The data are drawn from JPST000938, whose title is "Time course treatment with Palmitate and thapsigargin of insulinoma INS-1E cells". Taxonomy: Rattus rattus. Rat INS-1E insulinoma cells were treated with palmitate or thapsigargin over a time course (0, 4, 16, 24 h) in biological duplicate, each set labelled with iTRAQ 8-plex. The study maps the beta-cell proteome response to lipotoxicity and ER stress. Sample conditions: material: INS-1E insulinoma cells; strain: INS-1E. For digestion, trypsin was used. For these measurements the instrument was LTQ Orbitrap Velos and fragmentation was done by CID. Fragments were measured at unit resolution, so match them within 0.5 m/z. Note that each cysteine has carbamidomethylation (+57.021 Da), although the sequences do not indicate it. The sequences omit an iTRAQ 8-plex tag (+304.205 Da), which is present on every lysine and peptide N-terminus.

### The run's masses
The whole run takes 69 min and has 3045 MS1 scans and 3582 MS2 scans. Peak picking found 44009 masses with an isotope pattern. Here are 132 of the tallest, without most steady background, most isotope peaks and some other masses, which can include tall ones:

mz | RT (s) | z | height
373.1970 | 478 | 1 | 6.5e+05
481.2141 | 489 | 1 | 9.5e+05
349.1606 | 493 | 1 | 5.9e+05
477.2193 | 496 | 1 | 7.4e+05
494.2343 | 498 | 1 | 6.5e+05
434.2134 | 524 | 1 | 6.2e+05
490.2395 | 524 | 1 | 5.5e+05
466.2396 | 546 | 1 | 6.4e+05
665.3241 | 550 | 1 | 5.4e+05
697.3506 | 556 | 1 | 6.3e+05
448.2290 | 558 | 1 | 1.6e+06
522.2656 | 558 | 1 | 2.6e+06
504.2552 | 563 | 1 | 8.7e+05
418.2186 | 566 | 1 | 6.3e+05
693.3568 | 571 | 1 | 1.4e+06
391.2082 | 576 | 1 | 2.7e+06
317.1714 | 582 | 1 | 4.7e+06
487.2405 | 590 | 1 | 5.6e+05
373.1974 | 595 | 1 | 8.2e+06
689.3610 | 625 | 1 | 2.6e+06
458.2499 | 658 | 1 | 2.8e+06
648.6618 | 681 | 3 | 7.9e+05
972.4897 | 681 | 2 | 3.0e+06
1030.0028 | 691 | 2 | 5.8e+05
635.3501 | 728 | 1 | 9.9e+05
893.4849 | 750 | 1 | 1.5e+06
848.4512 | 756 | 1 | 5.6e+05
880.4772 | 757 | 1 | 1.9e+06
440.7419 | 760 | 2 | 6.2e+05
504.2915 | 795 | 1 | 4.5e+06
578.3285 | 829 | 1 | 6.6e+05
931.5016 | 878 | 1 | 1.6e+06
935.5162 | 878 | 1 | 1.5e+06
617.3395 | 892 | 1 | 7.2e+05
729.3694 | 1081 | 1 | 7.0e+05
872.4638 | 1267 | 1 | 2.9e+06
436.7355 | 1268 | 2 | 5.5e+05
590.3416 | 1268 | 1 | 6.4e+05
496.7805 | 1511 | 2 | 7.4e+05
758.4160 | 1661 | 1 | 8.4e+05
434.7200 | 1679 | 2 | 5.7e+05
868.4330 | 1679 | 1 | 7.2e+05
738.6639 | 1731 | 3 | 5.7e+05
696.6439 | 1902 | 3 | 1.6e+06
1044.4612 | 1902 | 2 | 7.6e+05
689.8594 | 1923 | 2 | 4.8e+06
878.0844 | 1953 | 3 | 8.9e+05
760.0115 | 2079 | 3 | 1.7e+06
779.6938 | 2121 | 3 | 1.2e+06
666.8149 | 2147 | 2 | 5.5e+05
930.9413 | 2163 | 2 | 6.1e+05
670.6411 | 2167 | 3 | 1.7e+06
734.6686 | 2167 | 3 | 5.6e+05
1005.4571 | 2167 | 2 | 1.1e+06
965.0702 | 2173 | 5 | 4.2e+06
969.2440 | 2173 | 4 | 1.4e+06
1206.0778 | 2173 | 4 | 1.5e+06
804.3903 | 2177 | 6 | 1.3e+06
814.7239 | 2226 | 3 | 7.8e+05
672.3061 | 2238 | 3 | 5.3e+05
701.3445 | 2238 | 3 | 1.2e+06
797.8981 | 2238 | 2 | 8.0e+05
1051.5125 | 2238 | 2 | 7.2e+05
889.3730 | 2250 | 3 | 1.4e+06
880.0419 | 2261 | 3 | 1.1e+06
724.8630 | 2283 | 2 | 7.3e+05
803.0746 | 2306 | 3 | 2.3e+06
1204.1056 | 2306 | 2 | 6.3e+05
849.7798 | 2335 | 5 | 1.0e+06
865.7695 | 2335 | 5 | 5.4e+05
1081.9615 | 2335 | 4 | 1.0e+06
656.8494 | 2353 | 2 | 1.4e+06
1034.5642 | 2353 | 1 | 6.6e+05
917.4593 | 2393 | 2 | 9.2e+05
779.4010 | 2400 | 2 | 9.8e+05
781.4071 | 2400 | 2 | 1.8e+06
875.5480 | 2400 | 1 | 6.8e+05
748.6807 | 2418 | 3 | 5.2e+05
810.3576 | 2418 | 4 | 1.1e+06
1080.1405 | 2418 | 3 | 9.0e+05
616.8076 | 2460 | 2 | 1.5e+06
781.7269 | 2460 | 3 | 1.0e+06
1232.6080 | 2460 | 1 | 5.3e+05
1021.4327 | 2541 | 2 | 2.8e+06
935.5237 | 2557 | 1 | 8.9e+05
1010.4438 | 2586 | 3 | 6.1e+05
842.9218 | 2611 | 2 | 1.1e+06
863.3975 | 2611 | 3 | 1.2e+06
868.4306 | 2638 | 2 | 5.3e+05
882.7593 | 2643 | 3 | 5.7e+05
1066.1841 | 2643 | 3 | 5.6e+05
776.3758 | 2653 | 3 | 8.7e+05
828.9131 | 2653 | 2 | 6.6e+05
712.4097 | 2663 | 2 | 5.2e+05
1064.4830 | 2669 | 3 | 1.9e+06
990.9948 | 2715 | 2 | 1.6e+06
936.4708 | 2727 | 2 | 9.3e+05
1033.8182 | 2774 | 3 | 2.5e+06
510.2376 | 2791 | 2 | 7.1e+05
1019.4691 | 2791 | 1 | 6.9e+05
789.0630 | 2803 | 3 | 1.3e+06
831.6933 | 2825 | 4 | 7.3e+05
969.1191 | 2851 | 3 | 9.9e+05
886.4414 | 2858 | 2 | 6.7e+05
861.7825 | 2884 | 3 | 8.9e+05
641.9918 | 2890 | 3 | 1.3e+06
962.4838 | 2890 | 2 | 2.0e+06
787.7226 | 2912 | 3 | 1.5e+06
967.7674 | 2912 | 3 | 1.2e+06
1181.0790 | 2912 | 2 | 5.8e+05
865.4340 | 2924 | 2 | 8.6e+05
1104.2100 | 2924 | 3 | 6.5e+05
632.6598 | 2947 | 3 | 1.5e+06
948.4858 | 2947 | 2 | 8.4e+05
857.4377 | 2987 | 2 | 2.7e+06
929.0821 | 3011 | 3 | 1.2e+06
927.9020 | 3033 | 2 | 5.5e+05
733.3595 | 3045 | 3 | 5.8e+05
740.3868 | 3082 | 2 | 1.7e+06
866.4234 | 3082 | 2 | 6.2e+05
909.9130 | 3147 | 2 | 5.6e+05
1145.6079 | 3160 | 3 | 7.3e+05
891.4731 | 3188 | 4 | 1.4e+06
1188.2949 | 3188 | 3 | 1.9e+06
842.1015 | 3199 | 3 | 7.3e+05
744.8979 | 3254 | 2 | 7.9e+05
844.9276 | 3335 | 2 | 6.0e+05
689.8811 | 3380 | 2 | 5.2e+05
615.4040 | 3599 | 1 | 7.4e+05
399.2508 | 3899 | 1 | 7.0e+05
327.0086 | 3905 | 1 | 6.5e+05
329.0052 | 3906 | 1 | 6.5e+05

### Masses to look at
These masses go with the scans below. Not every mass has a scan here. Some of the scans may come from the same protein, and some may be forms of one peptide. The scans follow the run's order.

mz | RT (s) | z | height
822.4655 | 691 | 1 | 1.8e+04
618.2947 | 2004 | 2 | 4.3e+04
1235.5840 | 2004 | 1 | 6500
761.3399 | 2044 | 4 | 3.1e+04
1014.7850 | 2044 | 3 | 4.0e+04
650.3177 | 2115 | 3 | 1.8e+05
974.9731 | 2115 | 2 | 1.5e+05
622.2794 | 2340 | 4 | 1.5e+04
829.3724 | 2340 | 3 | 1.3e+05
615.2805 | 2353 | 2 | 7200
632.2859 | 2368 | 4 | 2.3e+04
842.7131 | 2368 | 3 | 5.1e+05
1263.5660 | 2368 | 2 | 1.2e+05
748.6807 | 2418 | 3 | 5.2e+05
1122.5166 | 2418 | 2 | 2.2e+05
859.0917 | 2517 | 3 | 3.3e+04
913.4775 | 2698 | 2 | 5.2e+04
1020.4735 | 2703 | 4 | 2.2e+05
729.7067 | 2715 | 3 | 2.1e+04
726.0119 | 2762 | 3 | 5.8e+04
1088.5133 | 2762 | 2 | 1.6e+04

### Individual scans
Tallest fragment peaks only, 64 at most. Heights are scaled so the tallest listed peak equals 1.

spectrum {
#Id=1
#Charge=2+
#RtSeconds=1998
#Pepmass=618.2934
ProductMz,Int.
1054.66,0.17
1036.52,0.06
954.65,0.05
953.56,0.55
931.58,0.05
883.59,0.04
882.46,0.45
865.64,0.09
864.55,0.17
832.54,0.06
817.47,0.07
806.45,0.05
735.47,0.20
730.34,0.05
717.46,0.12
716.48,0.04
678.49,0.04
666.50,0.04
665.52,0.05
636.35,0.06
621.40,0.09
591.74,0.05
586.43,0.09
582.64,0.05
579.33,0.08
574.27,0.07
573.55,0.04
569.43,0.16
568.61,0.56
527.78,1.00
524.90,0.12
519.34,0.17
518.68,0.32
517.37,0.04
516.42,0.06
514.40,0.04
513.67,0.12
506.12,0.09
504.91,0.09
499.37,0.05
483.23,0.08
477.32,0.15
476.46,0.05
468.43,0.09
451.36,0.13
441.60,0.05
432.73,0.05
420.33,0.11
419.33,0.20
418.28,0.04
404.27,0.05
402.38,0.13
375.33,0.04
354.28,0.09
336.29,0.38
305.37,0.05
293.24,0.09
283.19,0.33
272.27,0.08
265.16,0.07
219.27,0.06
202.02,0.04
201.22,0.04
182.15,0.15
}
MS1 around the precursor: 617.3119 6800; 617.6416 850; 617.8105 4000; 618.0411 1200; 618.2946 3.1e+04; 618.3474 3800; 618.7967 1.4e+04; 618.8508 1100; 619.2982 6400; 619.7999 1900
Explained peaks: 182.15 y1 +Y, 283.19 y2 +T, 354.28 y3 +A, 730.34 y7, 817.47 y8 +S, 419.33 b1 +N, 621.40 b3 +SD, 678.49 b4 +G, 735.47 b5 +G, 882.46 b6 +F, 953.56 b7 +A, 1054.66 b8 +T, 265.16 y2-H2O, 483.23 y4-H2O, 717.46 b5-H2O, 864.55 b6-H2O, 1036.52 b8-H2O, 865.64 b6-H2O 13C, 883.59 b6 13C, 954.65 b7 13C
Sequence: NSDGGFATY
ID confidence: 0.99
Protein: Lanosterol synthase (Lss, P48450, Rattus norvegicus)

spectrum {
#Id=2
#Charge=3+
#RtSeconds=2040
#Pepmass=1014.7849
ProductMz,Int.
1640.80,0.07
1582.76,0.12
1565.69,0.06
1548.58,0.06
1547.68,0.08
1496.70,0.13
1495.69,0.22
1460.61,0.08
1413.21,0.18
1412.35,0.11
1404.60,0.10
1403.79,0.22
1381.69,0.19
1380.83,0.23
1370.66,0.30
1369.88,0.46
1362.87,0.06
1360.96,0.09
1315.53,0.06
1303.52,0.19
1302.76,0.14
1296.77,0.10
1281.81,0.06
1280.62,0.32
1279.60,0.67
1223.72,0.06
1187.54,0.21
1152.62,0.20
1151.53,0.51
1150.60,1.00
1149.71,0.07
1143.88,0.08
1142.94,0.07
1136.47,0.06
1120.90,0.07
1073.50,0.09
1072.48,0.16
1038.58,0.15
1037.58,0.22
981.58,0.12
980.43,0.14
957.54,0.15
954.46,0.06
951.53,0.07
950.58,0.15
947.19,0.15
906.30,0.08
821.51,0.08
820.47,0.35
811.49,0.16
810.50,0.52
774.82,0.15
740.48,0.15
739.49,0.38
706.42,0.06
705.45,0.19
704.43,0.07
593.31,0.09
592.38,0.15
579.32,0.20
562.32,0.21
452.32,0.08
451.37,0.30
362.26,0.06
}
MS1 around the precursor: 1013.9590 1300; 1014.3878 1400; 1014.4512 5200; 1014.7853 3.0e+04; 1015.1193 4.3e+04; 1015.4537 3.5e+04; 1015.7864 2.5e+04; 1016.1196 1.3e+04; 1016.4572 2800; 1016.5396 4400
Explained peaks: 451.37 y1 +K, 579.32 y2 +Q, 739.49 y3 +C, 810.50 y4 +A, 957.54 y5 +M(ox), 1072.48 y6 +D, 1187.54 y7 +D, 1302.76 y8 +D, 1403.79 y9 +T, 1460.61 y10 +G, 1547.68 y11 +S, 774.82 y11++, 947.19 y14++ +ETD, 362.26 b1 +G, 592.38 b3 +TE, 705.45 b4 +L, 980.43 b6 +DC, 1037.58 b7 +G, 1150.60 b8 +I, 1279.60 b9 +E, 1380.83 b10 +T, 1495.69 b11 +D, 1582.76 b12 +S, 1296.77 b21++, 562.32 y2-NH3, 1223.72 b20-H2O++, 820.47 b5 or b13++, 452.32 y1 13C, 706.42 b4 13C, 740.48 y3 13C, 811.49 y4 13C, 1038.58 b7 13C, 1073.50 y6 13C, 1151.53 b8 13C, 1280.62 b9 13C, 1381.69 b10 13C, 1404.60 y9 13C, 1496.70 b11 13C, 1548.58 y11 13C
Sequence: GTELDCGIETDSGTDDDM(ox)ACQK
ID confidence: 0.99
Protein: Caspase-3 (Casp3, P55213, Rattus norvegicus)

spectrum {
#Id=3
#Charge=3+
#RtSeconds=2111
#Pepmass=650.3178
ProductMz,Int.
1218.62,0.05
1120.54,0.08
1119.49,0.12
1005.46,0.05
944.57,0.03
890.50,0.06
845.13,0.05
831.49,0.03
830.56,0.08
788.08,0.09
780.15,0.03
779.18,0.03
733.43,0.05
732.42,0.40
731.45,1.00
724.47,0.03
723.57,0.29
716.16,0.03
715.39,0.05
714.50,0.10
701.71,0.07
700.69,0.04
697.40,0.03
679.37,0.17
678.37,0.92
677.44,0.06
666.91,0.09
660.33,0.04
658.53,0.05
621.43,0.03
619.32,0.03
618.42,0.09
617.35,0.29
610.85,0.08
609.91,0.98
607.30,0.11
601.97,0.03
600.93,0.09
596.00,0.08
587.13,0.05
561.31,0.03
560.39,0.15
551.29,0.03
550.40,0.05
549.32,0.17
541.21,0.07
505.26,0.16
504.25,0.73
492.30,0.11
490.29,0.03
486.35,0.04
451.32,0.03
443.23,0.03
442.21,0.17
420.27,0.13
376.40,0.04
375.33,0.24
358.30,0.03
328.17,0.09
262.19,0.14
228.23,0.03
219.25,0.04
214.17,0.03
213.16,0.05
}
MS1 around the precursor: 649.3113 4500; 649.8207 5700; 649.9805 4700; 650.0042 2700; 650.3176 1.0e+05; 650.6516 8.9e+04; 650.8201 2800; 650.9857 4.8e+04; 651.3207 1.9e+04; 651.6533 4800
Explained peaks: 262.19 y2 +SR, 375.33 y3 +I, 504.25 y4 +E, 617.35 y5 +I, 731.45 y6 +N, 830.56 y7 +V, 944.57 y8 +N, 420.27 b1 +D, 549.32 b2 +E, 678.37 b3 +E, 890.50 b5 +PD, 1005.46 b6 +D, 1119.49 b7 +N, 560.39 b7++, 1218.62 b8 +V, 609.91 b8++, 666.91 b9++ +N, 723.57 b10++ +I, 788.08 b11++ +E, 358.30 y3-NH3, 486.35 y4-H2O, 660.33 b3-H2O, 600.93 b8-H2O++, 714.50 b10-H2O++ or y6-NH3, 376.40 y3 13C, 505.26 y4 13C, 550.40 b2 13C, 618.42 y5 13C, 679.37 b3 13C, 732.42 y6 13C, 831.49 y7 13C, 1120.54 b7 13C
Sequence: DEEPDDNVNIEISR
ID confidence: 0.99
Protein: Similar to human chromosome 5 open reading frame 15 (C10h5orf15, D3ZQ77, Rattus norvegicus)

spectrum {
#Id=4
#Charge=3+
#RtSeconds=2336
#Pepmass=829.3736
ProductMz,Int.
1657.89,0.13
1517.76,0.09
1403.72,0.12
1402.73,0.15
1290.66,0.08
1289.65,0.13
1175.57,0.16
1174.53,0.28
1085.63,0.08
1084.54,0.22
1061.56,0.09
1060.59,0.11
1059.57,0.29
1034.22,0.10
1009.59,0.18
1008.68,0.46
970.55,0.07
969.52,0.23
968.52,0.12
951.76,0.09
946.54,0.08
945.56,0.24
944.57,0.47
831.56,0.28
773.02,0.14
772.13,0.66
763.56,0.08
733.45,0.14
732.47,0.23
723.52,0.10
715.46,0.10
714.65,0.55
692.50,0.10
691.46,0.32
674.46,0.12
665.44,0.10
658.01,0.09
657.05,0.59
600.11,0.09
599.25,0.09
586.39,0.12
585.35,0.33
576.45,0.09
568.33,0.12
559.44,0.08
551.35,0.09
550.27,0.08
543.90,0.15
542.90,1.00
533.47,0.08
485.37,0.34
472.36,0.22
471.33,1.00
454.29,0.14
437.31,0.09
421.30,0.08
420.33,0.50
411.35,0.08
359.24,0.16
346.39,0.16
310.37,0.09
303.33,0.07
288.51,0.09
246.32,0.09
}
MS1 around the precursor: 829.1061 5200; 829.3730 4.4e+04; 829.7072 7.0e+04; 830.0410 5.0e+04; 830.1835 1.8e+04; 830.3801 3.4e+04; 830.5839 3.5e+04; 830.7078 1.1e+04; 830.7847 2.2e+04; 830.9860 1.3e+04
Explained peaks: 246.32 y2 +AR, 471.33 y4 +PQ, 585.35 y5 +N, 732.47 y6 +F, 944.57 y8 +DP, 1059.57 y9 +D, 1174.53 y10 +D, 1289.65 y11 +D, 1402.73 y12 +I, 1517.76 y13 +D, 1034.22 y17++, 420.33 b1 +D, 576.45 b2 +R, 691.46 b3 +D, 346.39 b3++, 969.52 b5 +YD, 485.37 b5++, 1084.54 b6 +D, 542.90 b6++, 657.05 b8++ +ID, 714.65 b9++ +D, 772.13 b10++ +D, 1657.89 b11 +D, 951.76 b13++ +PF, 1008.68 b14++ +N, 454.29 y4-NH3, 568.33 y5-NH3, 559.44 b2-NH3, 674.46 b3-NH3, 421.30 b1 13C, 472.36 y4 13C, 586.39 y5 13C, 692.50 b3 13C, 945.56 y8 13C, 970.55 b5 13C, 1060.59 y9 13C, 1085.63 b6 13C, 1175.57 y10 13C, 1290.66 y11 13C, 1403.72 y12 13C
Sequence: DRDYDDIDDDDPFNPQAR
ID confidence: 0.99
Protein: Protein tweety homolog (Ttyh2, D4A4P8, Rattus norvegicus)

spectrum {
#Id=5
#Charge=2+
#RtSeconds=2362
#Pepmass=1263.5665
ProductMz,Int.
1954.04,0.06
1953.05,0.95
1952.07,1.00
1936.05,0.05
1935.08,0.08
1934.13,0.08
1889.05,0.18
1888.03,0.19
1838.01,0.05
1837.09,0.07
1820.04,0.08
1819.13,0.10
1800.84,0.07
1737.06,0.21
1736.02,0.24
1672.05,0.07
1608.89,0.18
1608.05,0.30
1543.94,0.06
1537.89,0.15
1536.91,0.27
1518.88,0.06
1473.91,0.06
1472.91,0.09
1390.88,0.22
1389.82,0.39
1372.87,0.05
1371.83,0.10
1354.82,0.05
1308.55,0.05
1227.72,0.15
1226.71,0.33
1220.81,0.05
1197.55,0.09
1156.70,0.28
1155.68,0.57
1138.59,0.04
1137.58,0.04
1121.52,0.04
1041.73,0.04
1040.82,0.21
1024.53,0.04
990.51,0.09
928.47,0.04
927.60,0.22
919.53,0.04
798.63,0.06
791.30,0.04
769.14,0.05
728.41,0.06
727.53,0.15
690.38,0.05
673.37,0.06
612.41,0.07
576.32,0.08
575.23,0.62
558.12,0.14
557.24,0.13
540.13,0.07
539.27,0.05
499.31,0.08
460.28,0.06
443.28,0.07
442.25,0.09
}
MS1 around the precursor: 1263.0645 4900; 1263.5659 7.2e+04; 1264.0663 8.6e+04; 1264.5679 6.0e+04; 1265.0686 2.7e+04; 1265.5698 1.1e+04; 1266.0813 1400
Explained peaks: 575.23 y5, 690.38 y6 +D, 791.30 y7 +T, 919.53 y8 +Q, 990.51 y9 +A, 499.31 b2 +GH, 612.41 b3 +L, 727.53 b4 +D, 798.63 b5 +A, 927.60 b6 +E, 1040.82 b7 +L, 1155.68 b8 +D, 1226.71 b9 +A, 1389.82 b10 +Y, 1536.91 b11 +M(ox), 769.14 b11++, 1608.05 b12 +A, 1736.02 b13 +Q, 1837.09 b14 +T, 1952.07 b15 +D, 1197.55 b19++, 460.28 y4-H2O, 557.24 y5-H2O, 673.37 y6-NH3, 1518.88 b11-H2O, 1819.13 b14-H2O, 1934.13 b15-H2O, 1371.83 b10-H2O or y12, 576.32 y5 13C, 728.41 b4 13C, 928.47 b6 13C, 1041.73 b7 13C, 1156.70 b8 13C, 1227.72 b9 13C, 1390.88 b10 13C, 1537.89 b11 13C, 1608.89 b12 13C, 1737.06 b13 13C, 1838.01 b14 13C, 1953.05 b15 13C
Sequence: GHLDAELDAYM(ox)AQTDPETND
ID confidence: 0.99
Protein: Chromatin target of PRMT1 protein (Chtop, Q498T2, Rattus norvegicus)

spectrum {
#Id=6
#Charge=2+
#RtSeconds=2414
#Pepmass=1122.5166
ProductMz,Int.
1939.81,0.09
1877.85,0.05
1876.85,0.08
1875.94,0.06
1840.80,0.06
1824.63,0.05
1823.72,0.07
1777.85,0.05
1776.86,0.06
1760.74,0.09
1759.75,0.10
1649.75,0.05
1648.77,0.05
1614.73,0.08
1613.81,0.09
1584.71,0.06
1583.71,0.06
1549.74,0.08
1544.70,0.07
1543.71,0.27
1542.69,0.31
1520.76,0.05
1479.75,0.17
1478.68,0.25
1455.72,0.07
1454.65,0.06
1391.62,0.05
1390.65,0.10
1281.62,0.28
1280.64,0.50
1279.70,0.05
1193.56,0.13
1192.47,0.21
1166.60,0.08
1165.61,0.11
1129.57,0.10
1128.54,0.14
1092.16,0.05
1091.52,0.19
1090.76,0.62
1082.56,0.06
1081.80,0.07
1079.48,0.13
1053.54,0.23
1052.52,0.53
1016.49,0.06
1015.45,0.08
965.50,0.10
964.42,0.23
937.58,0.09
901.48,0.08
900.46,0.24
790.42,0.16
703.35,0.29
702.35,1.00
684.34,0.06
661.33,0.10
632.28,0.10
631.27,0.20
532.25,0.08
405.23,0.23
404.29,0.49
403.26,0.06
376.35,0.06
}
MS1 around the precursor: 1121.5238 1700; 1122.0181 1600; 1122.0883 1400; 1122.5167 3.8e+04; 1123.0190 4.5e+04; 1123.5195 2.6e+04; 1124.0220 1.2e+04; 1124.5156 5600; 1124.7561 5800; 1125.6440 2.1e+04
Explained peaks: 405.23 y3 +TER, 631.27 y5 +PE, 702.35 y6 +A, 964.42 y8 +M(ox)D, 1079.48 y9 +D, 1192.47 y10 +I, 1454.65 y12 +FD, 1583.71 y13 +E, 1840.80 y15 +QE, 404.29 b1 +V, 532.25 b2 +Q, 661.33 b3 +E, 790.42 b4 +E, 937.58 b5 +F, 1052.52 b6 +D, 1165.61 b7 +I, 1280.64 b8 +D, 1542.69 b10 +M(ox)D, 1613.81 b11 +A, 684.34 y6-H2O, 1823.72 y15-NH3, 376.35 a1, 632.28 y5 13C, 703.35 y6 13C, 965.50 y8 13C, 1053.54 b6 13C, 1166.60 b7 13C, 1193.56 y10 13C, 1281.62 b8 13C, 1455.72 y12 13C, 1543.71 b10 13C, 1584.71 y13 13C, 1614.73 b11 13C, 1824.63 y15-NH3 13C
Sequence: VQEEFDIDM(ox)DAPETER
ID confidence: 0.99
Protein: Calmodulin regulator protein PCP4 (Pcp4, P63055, Rattus norvegicus)

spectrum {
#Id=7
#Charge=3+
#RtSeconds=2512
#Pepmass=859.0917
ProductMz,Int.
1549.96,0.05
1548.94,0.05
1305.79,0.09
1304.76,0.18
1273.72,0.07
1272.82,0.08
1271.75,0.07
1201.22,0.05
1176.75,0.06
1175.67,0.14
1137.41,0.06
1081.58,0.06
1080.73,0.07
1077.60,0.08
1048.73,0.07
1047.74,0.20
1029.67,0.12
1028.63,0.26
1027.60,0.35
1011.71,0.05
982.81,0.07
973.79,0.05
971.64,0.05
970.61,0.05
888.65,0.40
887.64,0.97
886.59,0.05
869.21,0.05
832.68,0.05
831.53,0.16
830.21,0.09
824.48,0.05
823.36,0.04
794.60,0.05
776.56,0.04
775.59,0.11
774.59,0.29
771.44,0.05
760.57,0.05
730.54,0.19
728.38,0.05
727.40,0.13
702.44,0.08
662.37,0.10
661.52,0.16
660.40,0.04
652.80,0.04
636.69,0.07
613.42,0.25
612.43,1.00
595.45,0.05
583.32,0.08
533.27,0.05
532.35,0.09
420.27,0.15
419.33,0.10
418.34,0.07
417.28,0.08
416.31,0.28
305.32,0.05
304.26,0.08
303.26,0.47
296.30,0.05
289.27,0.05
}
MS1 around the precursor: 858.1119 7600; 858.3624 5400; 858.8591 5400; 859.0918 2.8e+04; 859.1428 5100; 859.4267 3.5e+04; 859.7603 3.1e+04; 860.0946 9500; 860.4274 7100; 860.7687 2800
Explained peaks: 303.26 y2 +QR, 416.31 y3 +L, 612.43 y5 +PV, 727.40 y6 +D, 970.61 y8 +EN, 1027.60 y9 +G, 1271.75 y11 +N(deam)E, 419.33 b1 +N, 532.35 b2 +I, 661.52 b3 +E, 774.59 b4 +L, 887.64 b5 +I, 1047.74 b6 +C, 1175.67 b7 +Q, 1304.76 b8 +E, 1548.94 b10 +N(deam)E, 1080.73 b16++, 1201.22 b18++ +LQ, 595.45 y5-NH3, 824.48 y7-NH3, 794.60 b11-H2O++, 417.28 y3 13C, 613.42 y5 13C, 728.38 y6 13C, 775.59 b4 13C, 888.65 b5 13C, 1028.63 y9 13C, 1048.73 b6 13C, 1176.75 b7 13C, 1305.79 b8 13C, 1549.96 b10 13C
Sequence: NIELICQEN(deam)EGENDPVLQR
ID confidence: 0.70
Also possible: NIELICQENEGEN(deam)DPVLQR, probability 0.20
Protein: Microtubule-associated protein RP/EB family member 1 (Mapre1, Q66HR2, Rattus norvegicus)

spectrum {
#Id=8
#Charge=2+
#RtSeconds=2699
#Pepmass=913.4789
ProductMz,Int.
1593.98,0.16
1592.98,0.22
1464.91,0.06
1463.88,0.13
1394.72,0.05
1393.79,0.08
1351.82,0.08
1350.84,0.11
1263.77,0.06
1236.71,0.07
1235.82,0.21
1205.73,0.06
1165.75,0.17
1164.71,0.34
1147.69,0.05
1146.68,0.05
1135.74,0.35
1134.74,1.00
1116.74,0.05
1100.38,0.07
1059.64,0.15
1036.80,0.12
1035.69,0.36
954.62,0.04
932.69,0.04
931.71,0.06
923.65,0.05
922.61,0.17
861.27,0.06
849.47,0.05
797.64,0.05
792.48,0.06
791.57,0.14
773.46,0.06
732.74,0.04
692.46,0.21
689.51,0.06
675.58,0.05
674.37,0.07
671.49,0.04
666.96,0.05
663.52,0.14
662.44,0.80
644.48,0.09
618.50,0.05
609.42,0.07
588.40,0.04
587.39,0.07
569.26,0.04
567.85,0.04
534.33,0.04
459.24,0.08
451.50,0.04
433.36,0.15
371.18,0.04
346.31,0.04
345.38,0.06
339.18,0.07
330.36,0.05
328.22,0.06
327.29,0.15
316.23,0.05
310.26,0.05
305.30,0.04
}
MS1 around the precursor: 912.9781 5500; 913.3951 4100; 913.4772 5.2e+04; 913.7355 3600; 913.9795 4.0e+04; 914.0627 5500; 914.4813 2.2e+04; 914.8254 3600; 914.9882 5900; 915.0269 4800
Explained peaks: 692.46 y6, 791.57 y7 +V, 1164.71 y10 +PYL, 1393.79 y12 +TQ, 433.36 b1 +Q, 534.33 b2 +T, 662.44 b3 +Q, 922.61 b5 +PY, 1035.69 b6 +L, 1134.74 b7 +V, 1235.82 b8 +T, 1350.84 b9 +D, 1463.88 b10 +L, 1592.98 b11 +E, 459.24 y4-NH3, 674.37 y6-H2O, 773.46 y7-H2O, 1146.68 y10-H2O, 644.48 b3-H2O, 1116.74 b7-H2O, 663.52 b3 13C, 792.48 y7 13C, 923.65 b5 13C, 1036.80 b6 13C, 1135.74 b7 13C, 1165.75 y10 13C, 1236.71 b8 13C, 1351.82 b9 13C, 1394.72 y12 13C, 1464.91 b10 13C, 1593.98 b11 13C
Sequence: QTQPYLVTDLEQS
ID confidence: 0.99
Protein: Apoptosis-associated speck-like protein containing a CARD (Pycard, Q8CHK8, Rattus norvegicus)

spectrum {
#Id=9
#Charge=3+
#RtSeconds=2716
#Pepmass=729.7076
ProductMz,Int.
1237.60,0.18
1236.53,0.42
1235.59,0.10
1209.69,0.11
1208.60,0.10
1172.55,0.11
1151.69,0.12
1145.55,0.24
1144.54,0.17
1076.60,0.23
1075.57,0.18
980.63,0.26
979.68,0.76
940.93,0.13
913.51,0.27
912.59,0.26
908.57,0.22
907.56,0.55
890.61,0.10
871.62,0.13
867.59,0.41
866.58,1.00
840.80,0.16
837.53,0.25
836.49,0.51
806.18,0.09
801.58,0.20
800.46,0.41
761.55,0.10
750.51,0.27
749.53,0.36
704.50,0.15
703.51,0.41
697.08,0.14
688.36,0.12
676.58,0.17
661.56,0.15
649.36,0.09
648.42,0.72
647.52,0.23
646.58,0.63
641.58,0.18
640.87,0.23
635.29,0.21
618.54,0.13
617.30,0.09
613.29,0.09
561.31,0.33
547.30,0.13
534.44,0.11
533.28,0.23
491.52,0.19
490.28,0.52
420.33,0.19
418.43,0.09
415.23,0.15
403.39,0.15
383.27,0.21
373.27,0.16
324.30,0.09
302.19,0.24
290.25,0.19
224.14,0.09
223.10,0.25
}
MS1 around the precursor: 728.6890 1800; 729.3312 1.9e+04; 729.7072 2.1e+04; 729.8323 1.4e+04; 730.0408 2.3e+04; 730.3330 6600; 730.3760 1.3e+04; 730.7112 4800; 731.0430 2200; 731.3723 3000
Explained peaks: 290.25 y2 +DR, 403.39 y3 +I, 490.28 y4 +S, 561.31 y5 +A, 648.42 y6 +S, 749.53 y7 +T, 836.49 y8 +S, 907.56 y9 +A, 547.30 y11++ +GE, 1208.60 y12 +N(deam), 661.56 y13++ +L, 420.33 b1 +D, 533.28 b2 +L, 646.58 b3 +L, 703.51 b4 +G, 866.58 b5 +Y, 979.68 b6 +L, 1151.69 b8 +N(deam)G, 640.87 b9++ +E, 676.58 b10++ +A, 1075.57 y11-H2O, 761.55 b12-H2O++, 618.54 a3, 1076.60 y11-NH3 or b7-H2O, 647.52 b3 13C, 649.36 y6 13C, 704.50 b4 13C, 837.53 y8 13C, 867.59 b5 13C, 908.57 y9 13C, 980.63 b6 13C
Sequence: DLLGYLN(deam)GEASTSASIDR
ID confidence: 0.95
Protein: Parafibromin (Cdc73, Q4V8C8, Rattus norvegicus)

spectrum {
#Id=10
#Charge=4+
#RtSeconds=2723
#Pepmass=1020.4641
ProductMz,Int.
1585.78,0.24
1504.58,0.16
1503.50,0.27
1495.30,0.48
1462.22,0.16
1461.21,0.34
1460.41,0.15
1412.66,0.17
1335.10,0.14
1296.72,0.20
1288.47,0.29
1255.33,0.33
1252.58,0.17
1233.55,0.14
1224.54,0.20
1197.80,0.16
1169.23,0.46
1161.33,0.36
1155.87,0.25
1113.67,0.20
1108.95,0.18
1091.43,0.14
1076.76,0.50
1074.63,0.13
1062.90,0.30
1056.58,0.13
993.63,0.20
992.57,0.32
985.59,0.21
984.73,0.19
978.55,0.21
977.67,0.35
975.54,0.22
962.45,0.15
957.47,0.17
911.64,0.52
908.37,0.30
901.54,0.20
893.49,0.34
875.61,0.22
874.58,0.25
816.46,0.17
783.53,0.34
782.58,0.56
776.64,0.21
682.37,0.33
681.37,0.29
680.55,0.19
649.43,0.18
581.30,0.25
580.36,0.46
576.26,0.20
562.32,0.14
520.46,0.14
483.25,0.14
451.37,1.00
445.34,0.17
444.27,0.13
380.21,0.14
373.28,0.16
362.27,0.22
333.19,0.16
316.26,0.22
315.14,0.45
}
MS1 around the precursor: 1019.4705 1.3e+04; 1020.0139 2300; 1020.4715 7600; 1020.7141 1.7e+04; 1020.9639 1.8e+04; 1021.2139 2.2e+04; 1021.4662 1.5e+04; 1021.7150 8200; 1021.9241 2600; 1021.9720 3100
Explained peaks: 451.37 y1 +K, 580.36 y2 +E, 681.37 y3 +T, 782.58 y4 +T, 911.64 y5 +E, 1074.63 y6 +Y, 1161.33 y7 +S, 1076.76 y16++, 874.58 b5, 1503.50 b25++, 562.32 y2-H2O, 1056.58 y6-H2O, 783.53 y4 13C
Sequence: LLDDISNGYDDTEDGGHTLGDCSYSYETTEK
ID confidence: 0.90
Protein: Microtubule-associated protein 1B (Map1b, P15205, Rattus norvegicus)

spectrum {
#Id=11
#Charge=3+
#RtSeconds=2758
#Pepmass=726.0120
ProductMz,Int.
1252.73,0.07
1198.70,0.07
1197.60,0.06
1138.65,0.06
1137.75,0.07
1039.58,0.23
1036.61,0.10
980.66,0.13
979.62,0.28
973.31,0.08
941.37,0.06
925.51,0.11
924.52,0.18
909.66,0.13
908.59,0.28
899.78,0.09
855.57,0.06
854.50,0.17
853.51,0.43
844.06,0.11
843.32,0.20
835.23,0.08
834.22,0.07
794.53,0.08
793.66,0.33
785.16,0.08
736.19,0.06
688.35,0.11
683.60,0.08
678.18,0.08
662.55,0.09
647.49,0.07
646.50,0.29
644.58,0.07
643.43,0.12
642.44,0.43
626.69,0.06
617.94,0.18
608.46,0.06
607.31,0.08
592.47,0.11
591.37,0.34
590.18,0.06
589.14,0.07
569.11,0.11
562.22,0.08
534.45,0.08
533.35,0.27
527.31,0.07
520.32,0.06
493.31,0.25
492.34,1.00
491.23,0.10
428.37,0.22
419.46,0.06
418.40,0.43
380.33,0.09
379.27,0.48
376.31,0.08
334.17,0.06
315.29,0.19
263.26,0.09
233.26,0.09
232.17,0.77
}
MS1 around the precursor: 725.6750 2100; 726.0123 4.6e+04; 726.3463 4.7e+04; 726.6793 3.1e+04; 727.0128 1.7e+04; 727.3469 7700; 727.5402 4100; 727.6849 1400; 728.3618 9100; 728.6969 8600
Explained peaks: 232.17 y2 +GR, 607.31 y5 +VLM(diox), 853.51 y7 +MD, 924.52 y8 +A, 1039.58 y9 +D, 520.32 y9++, 1197.60 y11 +GT, 418.40 b1 +L, 533.35 b2 +D, 646.50 b3 +L, 793.66 b4 +M(ox), 908.59 b5 +D, 979.62 b6 +A, 1036.61 b7 +G, 1137.75 b8 +T, 1252.73 b9 +D, 662.55 b10++ +A, 835.23 b13++ +MDV, 973.31 b15++ +LM(diox), 491.23 y4-NH3, 683.60 y13-H2O++, 617.94 b9-H2O++, 419.46 b1 13C, 534.45 b2 13C, 647.49 b3 13C, 794.53 b4 13C, 854.50 y7 13C, 909.66 b5 13C, 925.51 y8 13C, 980.66 b6 13C
Sequence: LDLM(ox)DAGTDAMDVLM(diox)GR
ID confidence: 0.85
Protein: Dynamin-1-like protein (Dnm1l, O35303, Rattus norvegicus)

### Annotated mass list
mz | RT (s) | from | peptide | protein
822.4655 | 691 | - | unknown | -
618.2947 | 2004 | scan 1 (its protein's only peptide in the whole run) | NSDGGFATY | Lss (rests on one peptide)
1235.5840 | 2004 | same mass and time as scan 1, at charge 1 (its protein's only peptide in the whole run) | NSDGGFATY | Lss (rests on one peptide)
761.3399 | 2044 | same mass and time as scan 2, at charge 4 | GTELDCGIETDSGTDDDM(ox)ACQK | Casp3
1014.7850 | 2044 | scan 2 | GTELDCGIETDSGTDDDM(ox)ACQK | Casp3
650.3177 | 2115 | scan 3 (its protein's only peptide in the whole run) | DEEPDDNVNIEISR | C10h5orf15 (rests on one peptide)
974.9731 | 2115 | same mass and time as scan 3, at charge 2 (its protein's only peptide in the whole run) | DEEPDDNVNIEISR | C10h5orf15 (rests on one peptide)
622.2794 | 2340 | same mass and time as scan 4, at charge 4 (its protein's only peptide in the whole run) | DRDYDDIDDDDPFNPQAR | Ttyh2 (rests on one peptide)
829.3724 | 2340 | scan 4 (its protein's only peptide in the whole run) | DRDYDDIDDDDPFNPQAR | Ttyh2 (rests on one peptide)
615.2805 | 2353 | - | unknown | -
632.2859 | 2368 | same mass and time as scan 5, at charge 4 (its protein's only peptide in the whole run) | GHLDAELDAYM(ox)AQTDPETND | Chtop (rests on one peptide)
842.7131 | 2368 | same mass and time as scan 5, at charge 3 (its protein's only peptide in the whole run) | GHLDAELDAYM(ox)AQTDPETND | Chtop (rests on one peptide)
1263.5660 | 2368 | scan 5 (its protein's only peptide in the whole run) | GHLDAELDAYM(ox)AQTDPETND | Chtop (rests on one peptide)
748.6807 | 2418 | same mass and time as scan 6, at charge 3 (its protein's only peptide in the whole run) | VQEEFDIDM(ox)DAPETER | Pcp4 (rests on one peptide)
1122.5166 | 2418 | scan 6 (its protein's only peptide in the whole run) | VQEEFDIDM(ox)DAPETER | Pcp4 (rests on one peptide)
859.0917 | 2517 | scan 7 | NIELICQEN(deam)EGENDPVLQR (site uncertain) | Mapre1
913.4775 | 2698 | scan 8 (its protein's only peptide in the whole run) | QTQPYLVTDLEQS | Pycard (rests on one peptide)
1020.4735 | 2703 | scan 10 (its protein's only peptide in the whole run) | LLDDISNGYDDTEDGGHTLGDCSYSYETTEK | Map1b (rests on one peptide)
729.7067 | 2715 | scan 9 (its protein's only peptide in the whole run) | DLLGYLN(deam)GEASTSASIDR | Cdc73 (rests on one peptide)
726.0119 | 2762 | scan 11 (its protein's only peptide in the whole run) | LDLM(ox)DAGTDAMDVLM(diox)GR | Dnm1l (rests on one peptide)
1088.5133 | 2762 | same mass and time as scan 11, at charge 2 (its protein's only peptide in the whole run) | LDLM(ox)DAGTDAMDVLM(diox)GR | Dnm1l (rests on one peptide)